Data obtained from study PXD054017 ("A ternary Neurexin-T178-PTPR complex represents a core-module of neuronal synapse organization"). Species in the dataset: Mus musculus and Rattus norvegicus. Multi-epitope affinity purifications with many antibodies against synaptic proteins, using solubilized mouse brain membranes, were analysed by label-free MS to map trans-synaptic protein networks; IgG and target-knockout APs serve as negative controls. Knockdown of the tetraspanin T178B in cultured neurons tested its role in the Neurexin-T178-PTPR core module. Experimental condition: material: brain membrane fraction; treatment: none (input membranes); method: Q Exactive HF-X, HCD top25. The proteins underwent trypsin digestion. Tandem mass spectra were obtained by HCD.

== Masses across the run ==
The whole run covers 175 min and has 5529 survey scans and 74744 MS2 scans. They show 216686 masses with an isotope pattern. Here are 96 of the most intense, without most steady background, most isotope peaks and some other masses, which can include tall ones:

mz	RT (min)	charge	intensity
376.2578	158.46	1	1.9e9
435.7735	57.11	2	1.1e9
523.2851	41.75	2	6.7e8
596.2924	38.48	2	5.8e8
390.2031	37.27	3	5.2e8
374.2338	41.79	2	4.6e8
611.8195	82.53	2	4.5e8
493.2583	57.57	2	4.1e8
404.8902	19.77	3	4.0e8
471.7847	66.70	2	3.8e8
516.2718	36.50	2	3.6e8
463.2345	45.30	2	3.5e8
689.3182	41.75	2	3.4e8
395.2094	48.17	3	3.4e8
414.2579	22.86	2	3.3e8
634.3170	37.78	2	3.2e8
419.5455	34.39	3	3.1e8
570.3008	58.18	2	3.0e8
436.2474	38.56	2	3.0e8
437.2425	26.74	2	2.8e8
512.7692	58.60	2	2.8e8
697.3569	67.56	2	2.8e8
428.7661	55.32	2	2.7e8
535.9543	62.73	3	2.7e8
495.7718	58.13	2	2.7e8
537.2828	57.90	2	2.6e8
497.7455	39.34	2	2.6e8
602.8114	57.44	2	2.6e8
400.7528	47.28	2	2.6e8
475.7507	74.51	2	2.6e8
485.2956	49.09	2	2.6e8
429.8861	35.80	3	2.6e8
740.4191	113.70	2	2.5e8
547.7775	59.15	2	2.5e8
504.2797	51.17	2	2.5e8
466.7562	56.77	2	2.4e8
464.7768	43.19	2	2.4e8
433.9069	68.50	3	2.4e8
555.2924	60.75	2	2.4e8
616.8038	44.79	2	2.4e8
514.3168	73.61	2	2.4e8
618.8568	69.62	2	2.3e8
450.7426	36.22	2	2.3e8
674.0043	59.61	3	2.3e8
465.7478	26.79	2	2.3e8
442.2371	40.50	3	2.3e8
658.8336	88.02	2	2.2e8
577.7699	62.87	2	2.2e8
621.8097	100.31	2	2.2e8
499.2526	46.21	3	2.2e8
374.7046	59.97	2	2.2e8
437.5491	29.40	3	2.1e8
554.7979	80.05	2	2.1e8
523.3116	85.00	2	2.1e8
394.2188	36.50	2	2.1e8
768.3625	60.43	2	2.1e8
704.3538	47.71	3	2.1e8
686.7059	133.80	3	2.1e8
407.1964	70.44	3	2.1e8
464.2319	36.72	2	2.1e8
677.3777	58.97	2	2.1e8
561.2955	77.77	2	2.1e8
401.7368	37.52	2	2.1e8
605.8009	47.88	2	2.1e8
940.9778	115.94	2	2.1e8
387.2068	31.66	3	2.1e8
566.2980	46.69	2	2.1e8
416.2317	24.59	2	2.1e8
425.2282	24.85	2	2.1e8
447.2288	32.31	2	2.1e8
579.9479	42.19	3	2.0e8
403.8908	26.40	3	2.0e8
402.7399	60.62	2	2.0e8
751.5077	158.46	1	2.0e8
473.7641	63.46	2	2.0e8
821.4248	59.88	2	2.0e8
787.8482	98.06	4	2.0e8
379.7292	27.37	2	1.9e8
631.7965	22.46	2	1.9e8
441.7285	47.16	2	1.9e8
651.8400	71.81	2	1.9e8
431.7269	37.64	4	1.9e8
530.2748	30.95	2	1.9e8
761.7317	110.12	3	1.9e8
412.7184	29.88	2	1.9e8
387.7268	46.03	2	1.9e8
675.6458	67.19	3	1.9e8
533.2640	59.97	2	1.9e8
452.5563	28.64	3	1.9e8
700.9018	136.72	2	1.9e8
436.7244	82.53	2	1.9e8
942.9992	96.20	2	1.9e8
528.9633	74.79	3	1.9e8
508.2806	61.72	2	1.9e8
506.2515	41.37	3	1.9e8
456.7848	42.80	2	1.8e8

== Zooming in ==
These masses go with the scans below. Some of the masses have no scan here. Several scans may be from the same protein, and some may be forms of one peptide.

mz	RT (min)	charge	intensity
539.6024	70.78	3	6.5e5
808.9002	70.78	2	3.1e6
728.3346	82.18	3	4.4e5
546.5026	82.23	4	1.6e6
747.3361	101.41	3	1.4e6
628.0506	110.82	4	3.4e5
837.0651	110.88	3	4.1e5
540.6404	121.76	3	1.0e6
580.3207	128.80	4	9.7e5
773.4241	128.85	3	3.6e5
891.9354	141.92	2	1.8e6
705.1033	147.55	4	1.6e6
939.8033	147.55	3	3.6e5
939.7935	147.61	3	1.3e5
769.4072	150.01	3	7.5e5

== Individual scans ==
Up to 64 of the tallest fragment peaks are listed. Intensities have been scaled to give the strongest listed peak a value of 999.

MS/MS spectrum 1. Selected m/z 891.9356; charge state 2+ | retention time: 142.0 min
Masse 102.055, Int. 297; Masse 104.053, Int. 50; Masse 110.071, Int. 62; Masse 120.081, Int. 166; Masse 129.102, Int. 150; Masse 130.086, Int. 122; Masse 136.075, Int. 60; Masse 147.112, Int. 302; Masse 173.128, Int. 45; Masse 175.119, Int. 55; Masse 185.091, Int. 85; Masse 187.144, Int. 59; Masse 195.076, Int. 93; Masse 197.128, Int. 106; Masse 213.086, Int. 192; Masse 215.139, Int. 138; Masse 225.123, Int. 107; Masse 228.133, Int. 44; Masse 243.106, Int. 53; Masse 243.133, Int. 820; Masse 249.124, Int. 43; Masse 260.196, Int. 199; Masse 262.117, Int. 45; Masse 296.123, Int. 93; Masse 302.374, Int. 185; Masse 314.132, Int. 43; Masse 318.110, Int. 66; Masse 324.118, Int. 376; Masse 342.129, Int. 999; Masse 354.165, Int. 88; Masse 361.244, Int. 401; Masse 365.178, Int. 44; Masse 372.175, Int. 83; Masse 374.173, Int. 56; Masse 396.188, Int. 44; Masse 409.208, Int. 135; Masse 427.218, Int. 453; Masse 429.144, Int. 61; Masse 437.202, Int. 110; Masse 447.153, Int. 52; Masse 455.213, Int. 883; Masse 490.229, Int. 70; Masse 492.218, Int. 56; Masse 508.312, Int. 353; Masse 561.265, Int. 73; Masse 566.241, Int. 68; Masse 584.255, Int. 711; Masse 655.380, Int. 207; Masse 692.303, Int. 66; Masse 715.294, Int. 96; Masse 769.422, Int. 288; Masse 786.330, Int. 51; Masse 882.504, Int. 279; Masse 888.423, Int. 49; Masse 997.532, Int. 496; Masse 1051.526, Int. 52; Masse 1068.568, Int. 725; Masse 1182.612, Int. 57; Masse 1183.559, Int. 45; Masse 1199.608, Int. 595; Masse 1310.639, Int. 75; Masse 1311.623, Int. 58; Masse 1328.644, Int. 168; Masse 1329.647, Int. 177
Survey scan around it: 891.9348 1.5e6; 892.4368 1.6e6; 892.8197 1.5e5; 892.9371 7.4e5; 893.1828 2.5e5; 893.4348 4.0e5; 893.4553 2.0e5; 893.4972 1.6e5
Interpretation: [Gln->pyro-Glu]-QTELEMADLNFFTLK
Est. probability: 0.99
Ions assigned: 102.06 is imm E, 104.05 is imm M, 120.08 is imm F, 129.10 is y1-H2O+, 130.09 is y1-NH3+, 147.11 is y1+, 185.09 is a2+, 187.14 is int TL-CO, 195.08 is b2-H2O+, 197.13 is int TL-H2O, 213.09 is b2+, 215.14 is int TL, 225.12 is int EL-H2O, 228.13 is int LN, 243.13 is int EL, 249.12 is int FT, 260.20 is y2+, 262.12 is int NF, 314.13 is a3+, 318.11 is int MAD, 324.12 is b3-H2O+, 342.13 is b3+, 354.17 is int ELE-H2O, 361.24 is y3+, 372.18 is int ELE, 374.17 is int LEM, 396.19 is int FFT, 427.22 is a4+, 437.20 is b4-H2O+, 447.15 is int EMAD, 455.21 is b4+, 490.23 is int DLNF, 508.31 is y4+, 566.24 is b5-H2O+, 584.26 is b5+, 655.38 is y5+, 715.29 is b6+, 769.42 is y6+, 786.33 is b7+, 882.50 is y7+, 997.53 is y8+, 1068.57 is y9+, 1199.61 is y10+, 1310.64 is y11-H2O+, 1311.62 is y11-NH3+, 1328.64 is y11+, 1329.65 is y11+ M+1

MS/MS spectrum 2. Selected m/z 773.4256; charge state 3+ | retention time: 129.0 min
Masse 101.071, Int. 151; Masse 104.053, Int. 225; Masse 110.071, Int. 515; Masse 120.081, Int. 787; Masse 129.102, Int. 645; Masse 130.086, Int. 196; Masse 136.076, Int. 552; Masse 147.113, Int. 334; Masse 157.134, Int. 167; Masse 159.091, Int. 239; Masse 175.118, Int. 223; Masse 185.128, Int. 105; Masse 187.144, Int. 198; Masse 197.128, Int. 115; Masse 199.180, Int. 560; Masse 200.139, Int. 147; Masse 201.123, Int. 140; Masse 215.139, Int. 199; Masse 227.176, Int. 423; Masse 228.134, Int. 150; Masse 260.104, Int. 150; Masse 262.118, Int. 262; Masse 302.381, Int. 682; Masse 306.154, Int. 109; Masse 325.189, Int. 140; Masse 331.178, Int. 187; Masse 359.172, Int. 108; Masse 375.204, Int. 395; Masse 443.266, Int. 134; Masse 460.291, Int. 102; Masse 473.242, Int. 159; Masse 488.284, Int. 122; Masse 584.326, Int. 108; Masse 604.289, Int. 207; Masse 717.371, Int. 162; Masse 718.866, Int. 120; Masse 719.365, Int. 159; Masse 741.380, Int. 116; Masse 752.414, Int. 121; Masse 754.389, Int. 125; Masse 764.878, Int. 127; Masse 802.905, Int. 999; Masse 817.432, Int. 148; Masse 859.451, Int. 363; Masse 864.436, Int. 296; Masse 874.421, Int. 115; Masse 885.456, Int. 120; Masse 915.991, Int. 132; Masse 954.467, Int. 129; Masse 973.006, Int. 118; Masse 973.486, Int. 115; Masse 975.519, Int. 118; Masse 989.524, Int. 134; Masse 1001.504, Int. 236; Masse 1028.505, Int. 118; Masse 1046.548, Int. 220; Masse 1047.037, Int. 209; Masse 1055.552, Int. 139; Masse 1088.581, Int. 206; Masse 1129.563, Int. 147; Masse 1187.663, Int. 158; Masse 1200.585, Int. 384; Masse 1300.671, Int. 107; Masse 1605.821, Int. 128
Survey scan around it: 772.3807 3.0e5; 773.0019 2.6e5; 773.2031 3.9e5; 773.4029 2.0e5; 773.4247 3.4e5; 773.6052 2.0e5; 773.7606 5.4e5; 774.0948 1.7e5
Interpretation: ILFNLLPAHVAQHFLMSNPR
Est. probability: 0.99
Ions assigned: 101.07 is imm Q, 104.05 is imm M, 110.07 is imm H, 120.08 is imm F, 175.12 is y1+, 199.18 is a2+, 200.14 is int NL-CO, 227.18 is b2+, 228.13 is int NL, 262.12 is int FN, 306.15 is int PAH, 375.20 is int LFN, 460.29 is a4+, 473.24 is y4+, 488.28 is b4+, 604.29 is y5+, 717.37 is y6+, 718.87 is y12++, 719.37 is y12++ M+1, 754.39 is y13++, 802.91 is y14++, 859.45 is y15++, 864.44 is y7+, 915.99 is y16++, 973.01 is y17++, 1001.50 is y8+, 1046.55 is y18++, 1047.04 is y18++ M+1, 1129.56 is y9+, 1200.59 is y10+

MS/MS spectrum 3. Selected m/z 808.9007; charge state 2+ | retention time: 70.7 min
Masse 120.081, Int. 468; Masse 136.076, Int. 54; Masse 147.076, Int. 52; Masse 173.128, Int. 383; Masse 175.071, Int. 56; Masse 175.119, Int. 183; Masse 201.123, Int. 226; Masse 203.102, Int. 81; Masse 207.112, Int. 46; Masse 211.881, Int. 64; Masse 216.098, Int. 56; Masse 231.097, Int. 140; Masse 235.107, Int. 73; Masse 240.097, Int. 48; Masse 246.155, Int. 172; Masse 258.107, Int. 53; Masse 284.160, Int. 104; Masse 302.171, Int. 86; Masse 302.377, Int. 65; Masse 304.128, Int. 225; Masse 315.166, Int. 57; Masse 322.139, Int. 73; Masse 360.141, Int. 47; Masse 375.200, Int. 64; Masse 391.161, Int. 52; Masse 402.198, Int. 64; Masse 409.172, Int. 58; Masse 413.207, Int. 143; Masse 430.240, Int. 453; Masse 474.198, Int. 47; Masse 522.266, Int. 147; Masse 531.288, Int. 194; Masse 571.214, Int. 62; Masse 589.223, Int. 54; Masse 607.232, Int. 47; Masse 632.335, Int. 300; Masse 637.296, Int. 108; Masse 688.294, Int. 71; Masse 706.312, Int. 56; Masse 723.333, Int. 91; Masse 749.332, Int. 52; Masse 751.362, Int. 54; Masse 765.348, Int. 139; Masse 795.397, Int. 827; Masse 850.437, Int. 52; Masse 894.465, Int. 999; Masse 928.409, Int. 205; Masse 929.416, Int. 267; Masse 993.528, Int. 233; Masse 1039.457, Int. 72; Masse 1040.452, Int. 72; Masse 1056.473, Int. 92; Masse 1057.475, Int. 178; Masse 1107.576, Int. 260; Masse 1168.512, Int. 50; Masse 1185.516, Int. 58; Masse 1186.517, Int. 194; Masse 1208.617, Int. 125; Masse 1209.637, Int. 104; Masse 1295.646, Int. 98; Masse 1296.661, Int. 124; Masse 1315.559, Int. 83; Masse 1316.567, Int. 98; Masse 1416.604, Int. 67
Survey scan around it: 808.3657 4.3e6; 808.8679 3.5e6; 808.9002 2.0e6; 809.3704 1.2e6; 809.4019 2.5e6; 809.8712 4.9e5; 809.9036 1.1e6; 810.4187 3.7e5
Interpretation: SSFSTNVVYTTPGTR
Est. probability: 0.99
Ions assigned: 120.08 is imm F, 136.08 is imm Y, 147.08 is a2+, 175.07 is b2+, 175.12 is y1+, 203.10 is int TT, 207.11 is int SF-CO, 216.10 is int TN, 235.11 is int SF, 304.13 is b3-H2O+, 315.17 is int TNV, 322.14 is b3+, 391.16 is b4-H2O+, 402.20 is int STNV, 409.17 is b4+, 430.24 is y4+, 531.29 is y5+, 607.23 is b6-NH3+, 632.34 is y6+, 723.33 is b7+, 795.40 is y7+, 894.47 is y8+, 993.53 is y9+, 1107.58 is y10+, 1208.62 is y11+, 1209.64 is y11+ M+1, 1295.65 is y12+, 1296.66 is y12+ M+1
Probable co-eluting peptide: SLTEEQYQDFEAR (2+, m/z 808.37): 201.12 is b2+, 246.16 is y2+, 302.17 is b3+, 375.20 is y3+, 522.27 is y4+, 637.30 is y5+, 765.35 is y6+, 928.41 is y7+, 1056.47 is y8+, 1185.52 is y9+

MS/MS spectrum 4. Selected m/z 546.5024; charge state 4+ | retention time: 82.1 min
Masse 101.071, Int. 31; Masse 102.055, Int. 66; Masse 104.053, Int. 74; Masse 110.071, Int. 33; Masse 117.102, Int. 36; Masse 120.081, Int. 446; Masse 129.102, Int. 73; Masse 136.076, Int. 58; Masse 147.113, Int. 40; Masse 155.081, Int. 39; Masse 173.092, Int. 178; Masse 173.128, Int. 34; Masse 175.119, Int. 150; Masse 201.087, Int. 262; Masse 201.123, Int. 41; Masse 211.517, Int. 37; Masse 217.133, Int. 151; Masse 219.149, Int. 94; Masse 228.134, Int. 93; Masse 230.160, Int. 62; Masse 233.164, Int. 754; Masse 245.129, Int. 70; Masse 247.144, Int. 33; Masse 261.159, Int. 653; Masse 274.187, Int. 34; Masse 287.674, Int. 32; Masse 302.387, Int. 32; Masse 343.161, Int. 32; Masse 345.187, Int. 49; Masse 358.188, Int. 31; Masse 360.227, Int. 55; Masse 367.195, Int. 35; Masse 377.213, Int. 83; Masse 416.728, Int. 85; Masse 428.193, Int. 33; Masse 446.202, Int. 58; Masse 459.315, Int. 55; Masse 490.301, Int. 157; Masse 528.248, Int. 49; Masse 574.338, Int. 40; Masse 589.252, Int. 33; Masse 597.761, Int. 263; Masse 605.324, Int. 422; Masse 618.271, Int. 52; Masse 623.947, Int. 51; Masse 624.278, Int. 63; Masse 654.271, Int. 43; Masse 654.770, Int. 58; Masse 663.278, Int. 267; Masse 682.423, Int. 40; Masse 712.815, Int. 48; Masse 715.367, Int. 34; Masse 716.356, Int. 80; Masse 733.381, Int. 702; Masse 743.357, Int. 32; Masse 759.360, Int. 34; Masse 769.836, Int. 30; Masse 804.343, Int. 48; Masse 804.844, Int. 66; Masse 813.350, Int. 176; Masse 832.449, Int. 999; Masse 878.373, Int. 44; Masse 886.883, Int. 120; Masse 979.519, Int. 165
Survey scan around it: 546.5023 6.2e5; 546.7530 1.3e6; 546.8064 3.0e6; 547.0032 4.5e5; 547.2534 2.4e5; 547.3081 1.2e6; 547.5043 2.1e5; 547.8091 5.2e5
Interpretation: AEIPFSNVMTC[Carbamidomethyl]EDDDKRR
Est. probability: 0.99
Ions assigned: 102.06 is imm E, 104.05 is imm M, 120.08 is imm F, 173.09 is a2+, 175.12 is y1+, 201.09 is b2+, 230.16 is y3++, 287.67 is y4++, 345.19 is y5++, 446.20 is int PFSN, 459.32 is y3+, 574.34 is y4+, 589.25 is y9-NH3++, 597.76 is y9++, 623.95 is y15+++, 624.28 is y15+++ M+1, 654.27 is y10-H2O++, 654.77 is y10-NH3++, 663.28 is y10++, 712.82 is y11++, 759.36 is b7+, 769.84 is y12++, 804.34 is y13-H2O++, 804.84 is y13-NH3++, 813.35 is y13++, 878.37 is y14-NH3++, 886.88 is y14++

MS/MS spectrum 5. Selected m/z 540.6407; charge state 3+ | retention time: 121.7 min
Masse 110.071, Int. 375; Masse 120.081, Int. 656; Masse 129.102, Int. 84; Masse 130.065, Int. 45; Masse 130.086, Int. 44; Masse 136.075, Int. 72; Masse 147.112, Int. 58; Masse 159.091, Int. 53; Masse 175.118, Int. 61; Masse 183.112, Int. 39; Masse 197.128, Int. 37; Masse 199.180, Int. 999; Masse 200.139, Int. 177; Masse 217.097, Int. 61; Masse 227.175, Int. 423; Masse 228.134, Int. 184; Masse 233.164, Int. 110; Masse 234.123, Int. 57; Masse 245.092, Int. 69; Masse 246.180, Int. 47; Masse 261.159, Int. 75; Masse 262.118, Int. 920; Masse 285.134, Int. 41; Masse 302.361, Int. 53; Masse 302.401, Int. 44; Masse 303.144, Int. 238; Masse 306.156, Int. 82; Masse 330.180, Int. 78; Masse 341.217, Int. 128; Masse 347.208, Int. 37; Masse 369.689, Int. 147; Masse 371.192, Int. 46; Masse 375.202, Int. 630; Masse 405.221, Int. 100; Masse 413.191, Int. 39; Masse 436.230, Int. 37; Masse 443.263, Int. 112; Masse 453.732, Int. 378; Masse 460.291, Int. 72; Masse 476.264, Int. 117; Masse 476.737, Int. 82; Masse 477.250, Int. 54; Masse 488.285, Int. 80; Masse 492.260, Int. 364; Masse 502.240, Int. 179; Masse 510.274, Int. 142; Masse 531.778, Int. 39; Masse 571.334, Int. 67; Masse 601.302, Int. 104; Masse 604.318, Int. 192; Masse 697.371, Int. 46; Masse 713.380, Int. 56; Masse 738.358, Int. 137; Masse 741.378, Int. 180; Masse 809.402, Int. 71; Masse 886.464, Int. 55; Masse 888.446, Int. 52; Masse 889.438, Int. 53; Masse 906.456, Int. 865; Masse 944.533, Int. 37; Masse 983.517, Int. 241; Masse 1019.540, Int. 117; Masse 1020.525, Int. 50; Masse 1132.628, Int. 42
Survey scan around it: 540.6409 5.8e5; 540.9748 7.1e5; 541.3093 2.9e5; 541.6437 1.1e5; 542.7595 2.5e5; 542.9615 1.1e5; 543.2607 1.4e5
Against scan 2, the neutral mass is about 698.35 Da lighter. Recurring here: that scan's b2+ and b4+. Shifted by that mass, divided by the ion's charge: that scan's y8+ to 303.14 (y2+ here), y10+ to 502.24 (y4+ here), y12++ to 369.69 (y6++ here), y14++ to 453.73 (y8++ here), y15++ to 510.27 (y9++ here).
Interpretation: ILFNLLPAHVAQHF
Est. probability: 0.99
Ions assigned: 110.07 is imm H, 120.08 is imm F, 199.18 is a2+, 200.14 is int NL-CO, 227.18 is b2+, 228.13 is int NL, 233.16 is int LF-CO, 234.12 is int FN-CO, 261.16 is int LF, 262.12 is int FN, 285.13 is y2-H2O+, 303.14 is y2+, 306.16 is int PAH, 341.22 is int NLL, 369.69 is y6++, 375.20 is int LFN, 405.22 is int PAHV, 413.19 is y3-H2O+, 436.23 is int HVAQ, 453.73 is y8++, 460.29 is a4+, 476.26 is int PAHVA, 488.29 is b4+, 502.24 is y4+, 510.27 is y9++, 601.30 is y5+, 604.32 is int PAHVAQ, 697.37 is y12++, 809.40 is y7+, 889.44 is y8-NH3+, 906.46 is y8+, 1019.54 is y9+, 1132.63 is y10+

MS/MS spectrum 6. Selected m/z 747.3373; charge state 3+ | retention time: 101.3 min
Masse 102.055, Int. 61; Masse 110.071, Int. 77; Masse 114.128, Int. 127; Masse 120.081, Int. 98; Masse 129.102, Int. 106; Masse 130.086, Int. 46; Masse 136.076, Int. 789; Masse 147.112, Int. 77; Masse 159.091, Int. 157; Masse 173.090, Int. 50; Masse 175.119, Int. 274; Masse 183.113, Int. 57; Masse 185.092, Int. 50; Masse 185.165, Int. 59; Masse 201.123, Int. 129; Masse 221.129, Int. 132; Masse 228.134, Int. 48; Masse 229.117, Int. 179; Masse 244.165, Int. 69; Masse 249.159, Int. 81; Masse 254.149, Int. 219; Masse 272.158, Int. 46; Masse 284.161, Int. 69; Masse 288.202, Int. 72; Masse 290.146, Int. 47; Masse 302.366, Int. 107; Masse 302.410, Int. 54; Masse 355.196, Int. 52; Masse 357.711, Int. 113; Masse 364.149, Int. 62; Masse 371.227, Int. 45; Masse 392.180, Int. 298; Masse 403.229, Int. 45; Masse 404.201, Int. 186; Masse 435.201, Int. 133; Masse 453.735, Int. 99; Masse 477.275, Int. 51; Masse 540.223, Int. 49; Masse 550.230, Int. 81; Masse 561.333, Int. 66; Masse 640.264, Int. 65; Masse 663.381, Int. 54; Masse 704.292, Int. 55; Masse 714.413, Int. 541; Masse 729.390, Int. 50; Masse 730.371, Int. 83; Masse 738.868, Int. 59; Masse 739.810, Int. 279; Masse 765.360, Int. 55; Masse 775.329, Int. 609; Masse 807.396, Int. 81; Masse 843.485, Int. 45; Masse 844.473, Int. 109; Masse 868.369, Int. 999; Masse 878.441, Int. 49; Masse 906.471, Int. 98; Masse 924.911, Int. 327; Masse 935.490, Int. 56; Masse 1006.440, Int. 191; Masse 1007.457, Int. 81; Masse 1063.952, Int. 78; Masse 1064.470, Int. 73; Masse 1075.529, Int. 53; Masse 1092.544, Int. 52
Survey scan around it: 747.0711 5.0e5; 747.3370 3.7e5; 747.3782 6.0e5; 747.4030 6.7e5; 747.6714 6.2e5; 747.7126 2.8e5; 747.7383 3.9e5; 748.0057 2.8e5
Interpretation: LDYLWAAQAEEERDDMER
Est. probability: 0.99
Ions assigned: 102.06 is imm E, 136.08 is imm Y, 159.09 is imm W, 175.12 is y1+, 201.12 is a2+, 229.12 is b2+, 392.18 is b3+, 435.20 is y3+, 540.22 is y8++, 550.23 is y4+, 640.26 is y10++, 704.29 is y11++, 739.81 is y12++, 775.33 is y13++, 868.37 is y14++, 924.91 is y15++, 1006.44 is y16++, 1063.95 is y17++, 1064.47 is y17++ M+1

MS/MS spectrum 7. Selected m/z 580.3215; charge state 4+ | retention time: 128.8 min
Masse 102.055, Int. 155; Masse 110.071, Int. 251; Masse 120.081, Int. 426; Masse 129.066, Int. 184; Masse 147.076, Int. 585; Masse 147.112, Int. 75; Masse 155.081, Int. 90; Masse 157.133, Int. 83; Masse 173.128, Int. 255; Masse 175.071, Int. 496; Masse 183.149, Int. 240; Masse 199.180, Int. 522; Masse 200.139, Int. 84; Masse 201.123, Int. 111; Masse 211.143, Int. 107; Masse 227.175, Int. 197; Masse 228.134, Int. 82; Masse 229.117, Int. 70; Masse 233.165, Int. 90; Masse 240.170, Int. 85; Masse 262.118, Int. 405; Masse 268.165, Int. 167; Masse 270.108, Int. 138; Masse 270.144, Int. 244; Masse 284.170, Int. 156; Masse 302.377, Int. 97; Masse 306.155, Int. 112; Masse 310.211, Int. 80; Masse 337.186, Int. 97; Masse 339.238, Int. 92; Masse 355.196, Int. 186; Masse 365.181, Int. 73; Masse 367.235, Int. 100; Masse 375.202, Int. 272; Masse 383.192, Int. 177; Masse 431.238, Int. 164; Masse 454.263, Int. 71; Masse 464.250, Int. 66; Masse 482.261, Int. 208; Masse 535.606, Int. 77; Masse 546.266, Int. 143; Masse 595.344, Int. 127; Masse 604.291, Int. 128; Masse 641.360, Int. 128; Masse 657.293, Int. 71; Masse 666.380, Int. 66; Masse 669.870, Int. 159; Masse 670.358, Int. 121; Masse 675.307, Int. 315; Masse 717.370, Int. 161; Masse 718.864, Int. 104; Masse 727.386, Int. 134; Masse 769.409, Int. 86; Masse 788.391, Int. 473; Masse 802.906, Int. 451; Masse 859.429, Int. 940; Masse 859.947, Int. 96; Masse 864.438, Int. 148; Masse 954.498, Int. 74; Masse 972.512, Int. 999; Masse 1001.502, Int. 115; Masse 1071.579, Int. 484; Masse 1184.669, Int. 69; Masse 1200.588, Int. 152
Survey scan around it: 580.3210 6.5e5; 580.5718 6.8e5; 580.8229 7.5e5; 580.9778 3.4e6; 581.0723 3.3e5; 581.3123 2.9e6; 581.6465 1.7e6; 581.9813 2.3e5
Same neutral mass as scan 2, in a different charge state and at about the same time. Shared peaks include scan 2's b2+, y5+, y6+, y7+, y8+, y10+, y12++ and y14++.
Interpretation: ILFNLLPAHVAQHFLMSNPR
Est. probability: 0.99
Ions assigned: 110.07 is imm H, 120.08 is imm F, 199.18 is a2+, 227.18 is b2+, 306.16 is int PAH, 375.20 is int LFN, 535.61 is y14+++, 604.29 is y5+, 717.37 is y6+, 718.86 is y12++, 802.91 is y14++, 864.44 is y7+, 1001.50 is y8+, 1200.59 is y10+
Probable co-eluting peptide: SSLDGPIVLAIEDFHK (3+, m/z 580.98): 147.11 is y1+, 175.07 is b2+, 284.17 is y2+, 431.24 is y3+, 546.27 is y4+, 675.31 is y5+, 769.41 is b8+, 788.39 is y6+, 859.43 is y7+, 972.51 is y8+, 1071.58 is y9+, 1184.67 is y10+

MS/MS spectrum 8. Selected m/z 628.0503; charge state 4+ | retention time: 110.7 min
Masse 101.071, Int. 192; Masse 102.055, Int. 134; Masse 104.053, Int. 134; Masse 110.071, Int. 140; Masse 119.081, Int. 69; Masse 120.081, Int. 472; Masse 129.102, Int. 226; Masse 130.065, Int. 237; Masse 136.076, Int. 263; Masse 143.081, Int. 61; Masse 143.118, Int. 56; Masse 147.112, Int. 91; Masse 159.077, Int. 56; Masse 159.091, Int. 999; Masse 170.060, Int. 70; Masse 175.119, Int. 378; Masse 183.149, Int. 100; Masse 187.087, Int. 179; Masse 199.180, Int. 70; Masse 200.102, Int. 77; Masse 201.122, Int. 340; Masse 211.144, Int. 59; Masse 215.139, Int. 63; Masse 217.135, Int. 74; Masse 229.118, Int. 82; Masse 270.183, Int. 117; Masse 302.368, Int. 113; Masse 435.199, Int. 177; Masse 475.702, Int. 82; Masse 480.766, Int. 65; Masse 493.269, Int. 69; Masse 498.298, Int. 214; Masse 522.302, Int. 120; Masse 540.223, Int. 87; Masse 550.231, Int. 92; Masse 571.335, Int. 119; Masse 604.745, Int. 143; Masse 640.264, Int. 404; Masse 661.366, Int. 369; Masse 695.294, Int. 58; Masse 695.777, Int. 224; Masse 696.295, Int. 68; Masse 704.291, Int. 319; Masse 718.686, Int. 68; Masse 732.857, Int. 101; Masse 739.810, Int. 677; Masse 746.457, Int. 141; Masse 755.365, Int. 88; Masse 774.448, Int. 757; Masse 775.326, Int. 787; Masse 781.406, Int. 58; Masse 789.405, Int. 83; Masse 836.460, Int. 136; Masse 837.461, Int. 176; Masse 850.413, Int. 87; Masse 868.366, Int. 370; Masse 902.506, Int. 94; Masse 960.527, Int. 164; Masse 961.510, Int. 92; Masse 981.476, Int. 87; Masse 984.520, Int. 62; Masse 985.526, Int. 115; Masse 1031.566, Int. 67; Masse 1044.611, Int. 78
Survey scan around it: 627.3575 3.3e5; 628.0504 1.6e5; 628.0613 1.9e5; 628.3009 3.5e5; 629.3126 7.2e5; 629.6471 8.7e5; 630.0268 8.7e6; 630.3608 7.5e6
Against scan 6, this peptide measures about 269.18 Da heavier. Recurring here: that scan's y3+, y4+, y8++, y10++, y11++, y12++, y13++ and y14++. Shifted by that mass: that scan's b2+ to 498.30 (b4+ here), b3+ to 661.37 (b5+ here).
Interpretation: LRLDYLWAAQAEEERDDMER
Est. probability: 0.99
Ions assigned: 101.07 is imm Q, 102.06 is imm E, 104.05 is imm M, 136.08 is imm Y, 143.08 is int AA, 159.09 is imm W, 175.12 is y1+, 200.10 is int AQ, 201.12 is int LD-CO, 229.12 is int LD, 435.20 is y3+, 475.70 is y7++, 480.77 is b7++, 498.30 is b4+, 540.22 is y8++, 550.23 is y4+, 604.75 is y9++, 640.26 is y10++, 661.37 is b5+, 695.29 is y11-H2O++, 695.78 is y11-NH3++, 704.29 is y11++, 739.81 is y12++, 746.46 is a6+, 774.45 is b6+, 775.33 is y13++, 868.37 is y14++, 960.53 is b7+, 1031.57 is b8+

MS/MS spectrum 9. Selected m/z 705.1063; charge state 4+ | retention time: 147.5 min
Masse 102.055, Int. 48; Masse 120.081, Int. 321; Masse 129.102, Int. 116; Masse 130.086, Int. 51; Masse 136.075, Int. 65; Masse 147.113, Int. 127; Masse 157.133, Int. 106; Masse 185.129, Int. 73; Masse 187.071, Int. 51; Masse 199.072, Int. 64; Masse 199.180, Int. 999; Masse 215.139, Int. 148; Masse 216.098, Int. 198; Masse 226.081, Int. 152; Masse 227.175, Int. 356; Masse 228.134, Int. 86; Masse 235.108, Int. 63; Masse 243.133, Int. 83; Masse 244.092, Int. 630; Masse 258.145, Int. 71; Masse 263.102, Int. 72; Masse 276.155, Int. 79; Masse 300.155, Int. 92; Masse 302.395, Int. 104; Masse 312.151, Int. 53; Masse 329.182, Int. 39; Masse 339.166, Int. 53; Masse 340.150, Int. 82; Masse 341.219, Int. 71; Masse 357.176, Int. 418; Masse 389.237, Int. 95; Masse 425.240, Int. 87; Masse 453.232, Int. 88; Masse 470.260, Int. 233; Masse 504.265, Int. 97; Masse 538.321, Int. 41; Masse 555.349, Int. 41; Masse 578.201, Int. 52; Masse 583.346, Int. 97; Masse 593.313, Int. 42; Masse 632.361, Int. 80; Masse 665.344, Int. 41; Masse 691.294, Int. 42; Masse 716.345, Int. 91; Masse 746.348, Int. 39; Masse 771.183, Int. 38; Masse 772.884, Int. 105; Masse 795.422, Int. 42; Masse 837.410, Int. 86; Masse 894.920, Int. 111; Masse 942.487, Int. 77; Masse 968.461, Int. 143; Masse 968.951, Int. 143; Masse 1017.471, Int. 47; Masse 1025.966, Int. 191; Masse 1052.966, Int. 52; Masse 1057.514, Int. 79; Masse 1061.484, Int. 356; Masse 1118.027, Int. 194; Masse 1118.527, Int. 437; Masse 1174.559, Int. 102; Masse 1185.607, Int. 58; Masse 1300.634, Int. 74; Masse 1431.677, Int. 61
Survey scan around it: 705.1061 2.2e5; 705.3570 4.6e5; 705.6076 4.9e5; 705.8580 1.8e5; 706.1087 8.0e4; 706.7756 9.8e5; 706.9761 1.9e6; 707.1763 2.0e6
Interpretation: LLNEIIADFDELMDKDFYKDLEK
Est. probability: 0.99
Ions assigned: 102.06 is imm E, 120.08 is imm F, 129.10 is y1-H2O+, 130.09 is y1-NH3+, 136.08 is imm Y, 147.11 is y1+, 157.13 is int IA-CO, 185.13 is int IA, 187.07 is int AD, 199.18 is a2+, 215.14 is int EI-CO, 216.10 is int NE-CO, 226.08 is int NE-H2O, 227.18 is b2+, 228.13 is int LN, 235.11 is int DF-CO, 243.13 is int EI, 244.09 is int NE, 258.15 is y2-H2O+, 263.10 is int DF, 276.16 is y2+, 300.16 is int IAD, 339.17 is int LNE-H2O, 341.22 is b3+, 357.18 is int LNE, 389.24 is y3+, 453.23 is b4-NH3+, 470.26 is b4+, 504.27 is y4+, 555.35 is a5+, 583.35 is b5+, 593.31 is y9++, 632.36 is y5+, 716.35 is y11++, 772.88 is y12++, 795.42 is y6+, 837.41 is y13++, 894.92 is y14++, 942.49 is y7+, 968.46 is y15++, 968.95 is y15++ M+1, 1025.97 is y16++, 1052.97 is y17-NH3++, 1057.51 is y8+, 1061.48 is y17++, 1118.03 is y18++, 1118.53 is y18++ M+1, 1174.56 is y19++, 1185.61 is y9+, 1300.63 is y10+, 1431.68 is y11+

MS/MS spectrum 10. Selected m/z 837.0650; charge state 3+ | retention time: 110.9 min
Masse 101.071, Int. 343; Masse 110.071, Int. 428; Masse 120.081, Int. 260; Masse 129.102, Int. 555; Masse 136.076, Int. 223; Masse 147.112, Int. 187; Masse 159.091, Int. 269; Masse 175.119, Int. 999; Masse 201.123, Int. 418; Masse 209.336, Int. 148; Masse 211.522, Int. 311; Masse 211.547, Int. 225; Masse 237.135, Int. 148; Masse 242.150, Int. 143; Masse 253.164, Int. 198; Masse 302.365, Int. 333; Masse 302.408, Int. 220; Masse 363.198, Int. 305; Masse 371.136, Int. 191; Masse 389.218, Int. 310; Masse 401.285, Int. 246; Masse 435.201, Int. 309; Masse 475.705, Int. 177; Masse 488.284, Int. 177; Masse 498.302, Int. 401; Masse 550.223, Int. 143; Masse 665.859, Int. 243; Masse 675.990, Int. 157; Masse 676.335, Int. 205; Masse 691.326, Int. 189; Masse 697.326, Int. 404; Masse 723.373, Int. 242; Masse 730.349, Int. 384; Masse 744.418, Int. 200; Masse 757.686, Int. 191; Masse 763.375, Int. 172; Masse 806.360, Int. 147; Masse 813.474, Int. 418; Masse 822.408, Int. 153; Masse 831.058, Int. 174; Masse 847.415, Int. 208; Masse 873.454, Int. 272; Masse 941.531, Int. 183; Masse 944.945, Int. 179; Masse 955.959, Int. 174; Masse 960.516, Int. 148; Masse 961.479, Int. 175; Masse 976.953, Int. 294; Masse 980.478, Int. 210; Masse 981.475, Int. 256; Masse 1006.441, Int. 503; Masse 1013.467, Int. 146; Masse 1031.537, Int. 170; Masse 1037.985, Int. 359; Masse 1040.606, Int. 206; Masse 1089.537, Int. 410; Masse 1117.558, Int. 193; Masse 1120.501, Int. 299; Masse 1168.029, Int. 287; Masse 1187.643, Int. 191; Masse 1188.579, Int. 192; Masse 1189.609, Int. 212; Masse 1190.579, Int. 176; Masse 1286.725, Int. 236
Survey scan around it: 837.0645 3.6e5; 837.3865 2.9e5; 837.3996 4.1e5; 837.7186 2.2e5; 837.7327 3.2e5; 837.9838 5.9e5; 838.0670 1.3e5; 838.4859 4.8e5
The same neutral mass as scan 8, in a different charge state and at about the same time. Recurring here: that scan's b4+, b7+, y1+, y3+, y4+ and y7++.
Interpretation: LRLDYLWAAQAEEERDDMER
Est. probability: 0.90
Ions assigned: 101.07 is imm Q, 136.08 is imm Y, 159.09 is imm W, 175.12 is y1+, 253.16 is b2-NH3+, 435.20 is y3+, 475.71 is y7++, 498.30 is b4+, 550.22 is y4+, 831.06 is parent-H2O+++, 960.52 is b7+, 980.48 is b16++, 1006.44 is y16++, 1031.54 is b8+, 1037.99 is b17++, 1120.50 is y18++, 1168.03 is b19++
Probable co-eluting peptide: FLQVFVQPANVAITK (2+, m/z 837.98): 147.11 is y1+, 389.22 is b3+, 488.28 is b4+, 813.47 is y8+, 941.53 is y9+, 1040.61 is y10+, 1286.73 is y12+

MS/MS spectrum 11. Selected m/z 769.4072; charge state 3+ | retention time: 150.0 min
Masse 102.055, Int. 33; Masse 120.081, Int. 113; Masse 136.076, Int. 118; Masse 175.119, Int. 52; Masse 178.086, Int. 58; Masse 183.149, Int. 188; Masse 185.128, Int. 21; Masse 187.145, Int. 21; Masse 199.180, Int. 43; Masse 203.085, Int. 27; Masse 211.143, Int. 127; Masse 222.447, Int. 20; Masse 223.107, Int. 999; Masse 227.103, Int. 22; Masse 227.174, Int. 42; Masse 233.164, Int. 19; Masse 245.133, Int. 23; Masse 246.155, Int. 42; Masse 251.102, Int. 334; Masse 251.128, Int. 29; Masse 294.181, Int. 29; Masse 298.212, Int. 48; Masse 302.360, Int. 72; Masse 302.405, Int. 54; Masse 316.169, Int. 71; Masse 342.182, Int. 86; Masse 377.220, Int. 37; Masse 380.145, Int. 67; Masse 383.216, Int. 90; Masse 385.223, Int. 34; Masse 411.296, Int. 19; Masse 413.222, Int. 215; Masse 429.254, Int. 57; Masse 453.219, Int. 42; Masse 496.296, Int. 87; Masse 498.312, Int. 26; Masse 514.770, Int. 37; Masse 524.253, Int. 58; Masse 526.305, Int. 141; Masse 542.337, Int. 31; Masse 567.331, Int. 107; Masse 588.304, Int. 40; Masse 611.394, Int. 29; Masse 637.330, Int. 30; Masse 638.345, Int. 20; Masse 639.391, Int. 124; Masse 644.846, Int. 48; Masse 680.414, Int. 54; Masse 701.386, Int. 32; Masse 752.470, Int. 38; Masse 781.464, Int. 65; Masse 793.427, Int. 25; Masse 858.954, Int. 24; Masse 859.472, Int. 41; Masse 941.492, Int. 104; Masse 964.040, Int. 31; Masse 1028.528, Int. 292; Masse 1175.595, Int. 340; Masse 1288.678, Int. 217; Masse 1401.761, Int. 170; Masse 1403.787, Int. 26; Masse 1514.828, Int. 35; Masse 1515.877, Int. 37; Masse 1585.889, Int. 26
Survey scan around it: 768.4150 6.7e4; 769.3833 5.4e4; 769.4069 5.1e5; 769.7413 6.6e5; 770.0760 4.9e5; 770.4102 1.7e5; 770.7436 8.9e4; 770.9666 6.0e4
Interpretation: SYEPIMAILLFSC[Carbamidomethyl]TLALHAR
Est. probability: 0.99
Ions assigned: 102.06 is imm E, 120.08 is imm F, 136.08 is imm Y, 175.12 is y1+, 183.15 is int PI-CO, 185.13 is int AI, 199.18 is int IL-CO, 203.09 is int MA, 211.14 is int PI, 223.11 is a2+, 227.10 is int EP, 227.17 is int IL, 245.13 is int IM, 246.16 is y2+, 251.10 is b2+, 298.21 is int AIL, 316.17 is int IMA, 342.18 is int PIM, 380.15 is b3+, 383.22 is y3+, 411.30 is int AILL, 413.22 is int PIMA, 429.25 is int IMAI, 496.30 is y4+, 514.77 is y9++, 526.31 is int PIMAI, 567.33 is y5+, 588.30 is y10++, 639.39 is int PIMAIL, 644.85 is y11++, 680.41 is y6+, 701.39 is y12++, 781.46 is y7+, 793.43 is y14++, 858.95 is y15++, 941.49 is y8+, 964.04 is y17++, 1028.53 is y9+, 1175.60 is y10+, 1288.68 is y11+, 1401.76 is y12+, 1514.83 is y13+, 1585.89 is y14+

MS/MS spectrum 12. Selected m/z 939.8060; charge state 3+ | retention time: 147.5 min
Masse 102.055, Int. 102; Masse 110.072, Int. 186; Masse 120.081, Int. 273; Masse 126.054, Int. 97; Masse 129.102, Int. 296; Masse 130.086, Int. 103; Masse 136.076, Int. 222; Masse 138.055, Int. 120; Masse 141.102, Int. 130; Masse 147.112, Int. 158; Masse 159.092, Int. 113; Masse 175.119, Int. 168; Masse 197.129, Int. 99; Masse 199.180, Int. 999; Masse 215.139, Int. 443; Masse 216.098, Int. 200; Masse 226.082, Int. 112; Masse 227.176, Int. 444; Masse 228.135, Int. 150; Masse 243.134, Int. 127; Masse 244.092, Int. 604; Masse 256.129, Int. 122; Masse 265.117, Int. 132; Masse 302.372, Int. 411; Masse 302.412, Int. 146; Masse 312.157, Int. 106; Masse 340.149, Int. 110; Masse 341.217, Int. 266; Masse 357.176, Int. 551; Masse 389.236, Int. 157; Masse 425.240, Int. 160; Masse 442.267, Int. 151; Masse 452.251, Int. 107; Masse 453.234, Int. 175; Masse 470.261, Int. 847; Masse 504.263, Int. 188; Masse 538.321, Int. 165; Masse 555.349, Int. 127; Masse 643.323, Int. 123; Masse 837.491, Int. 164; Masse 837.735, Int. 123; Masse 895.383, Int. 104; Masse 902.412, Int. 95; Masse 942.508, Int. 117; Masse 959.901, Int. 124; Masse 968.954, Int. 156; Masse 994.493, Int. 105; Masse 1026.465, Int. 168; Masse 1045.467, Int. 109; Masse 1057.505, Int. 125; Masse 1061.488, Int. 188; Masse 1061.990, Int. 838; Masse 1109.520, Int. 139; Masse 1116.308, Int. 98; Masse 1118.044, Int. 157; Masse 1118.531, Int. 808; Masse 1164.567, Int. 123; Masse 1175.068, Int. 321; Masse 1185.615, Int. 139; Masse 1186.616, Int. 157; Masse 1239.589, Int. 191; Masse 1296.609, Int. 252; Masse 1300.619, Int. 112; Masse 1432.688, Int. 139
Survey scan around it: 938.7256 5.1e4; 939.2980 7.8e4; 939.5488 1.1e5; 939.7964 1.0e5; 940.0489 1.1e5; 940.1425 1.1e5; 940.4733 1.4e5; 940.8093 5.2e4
Same neutral mass as scan 9, at another charge and at about the same time. Recurring here: that scan's y3+, y4+, y7+, y8+, y9+, y10+, y17++ and y18++.
Interpretation: LLNEIIADFDELMDKDFYKDLEK
Est. probability: 0.99
Ions assigned: 102.06 is imm E, 120.08 is imm F, 129.10 is y1-H2O+, 130.09 is y1-NH3+, 136.08 is imm Y, 147.11 is y1+, 199.18 is a2+, 227.18 is b2+, 341.22 is b3+, 357.18 is int LNE, 389.24 is y3+, 442.27 is a4+, 452.25 is b4-H2O+, 453.23 is b4-NH3+, 470.26 is b4+, 504.26 is y4+, 942.51 is y7+, 1057.51 is y8+, 1061.49 is y17++, 1109.52 is y18-NH3++, 1118.04 is y18++, 1185.62 is y9+, 1186.62 is y9+ M+1, 1300.62 is y10+

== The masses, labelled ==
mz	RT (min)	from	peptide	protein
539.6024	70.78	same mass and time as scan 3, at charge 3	SSFSTNVVYTTPGTR	Adcy1
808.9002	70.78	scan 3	SSFSTNVVYTTPGTR	Adcy1
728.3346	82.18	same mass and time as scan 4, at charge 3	AEIPFSNVMTC[Carbamidomethyl]EDDDKRR	Adcy1
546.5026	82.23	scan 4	AEIPFSNVMTC[Carbamidomethyl]EDDDKRR	Adcy1
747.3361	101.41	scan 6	LDYLWAAQAEEERDDMER	Adcy1
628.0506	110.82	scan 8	LRLDYLWAAQAEEERDDMER	Adcy1
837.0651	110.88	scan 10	LRLDYLWAAQAEEERDDMER	Adcy1
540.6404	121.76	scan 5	ILFNLLPAHVAQHF	Adcy1
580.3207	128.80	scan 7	ILFNLLPAHVAQHFLMSNPR	Adcy1
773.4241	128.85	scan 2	ILFNLLPAHVAQHFLMSNPR	Adcy1
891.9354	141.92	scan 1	[Gln->pyro-Glu]-QTELEMADLNFFTLK	Adcy1
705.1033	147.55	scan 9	LLNEIIADFDELMDKDFYKDLEK	Adcy1
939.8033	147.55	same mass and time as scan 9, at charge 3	LLNEIIADFDELMDKDFYKDLEK	Adcy1
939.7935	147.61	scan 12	LLNEIIADFDELMDKDFYKDLEK	Adcy1
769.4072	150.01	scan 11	SYEPIMAILLFSC[Carbamidomethyl]TLALHAR	Adcy1

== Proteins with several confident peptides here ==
- Scans 1, 2, 3, 4, 5, 6, 7, 8, 9, 10, 11 and 12: 9 peptides of Adenylate cyclase type 1 (Adcy1, O88444). These scans cover residues 519-536, 549-563, 576-590, 783-802, 808-827, 835-854 and 895-917 of its 1118 residues.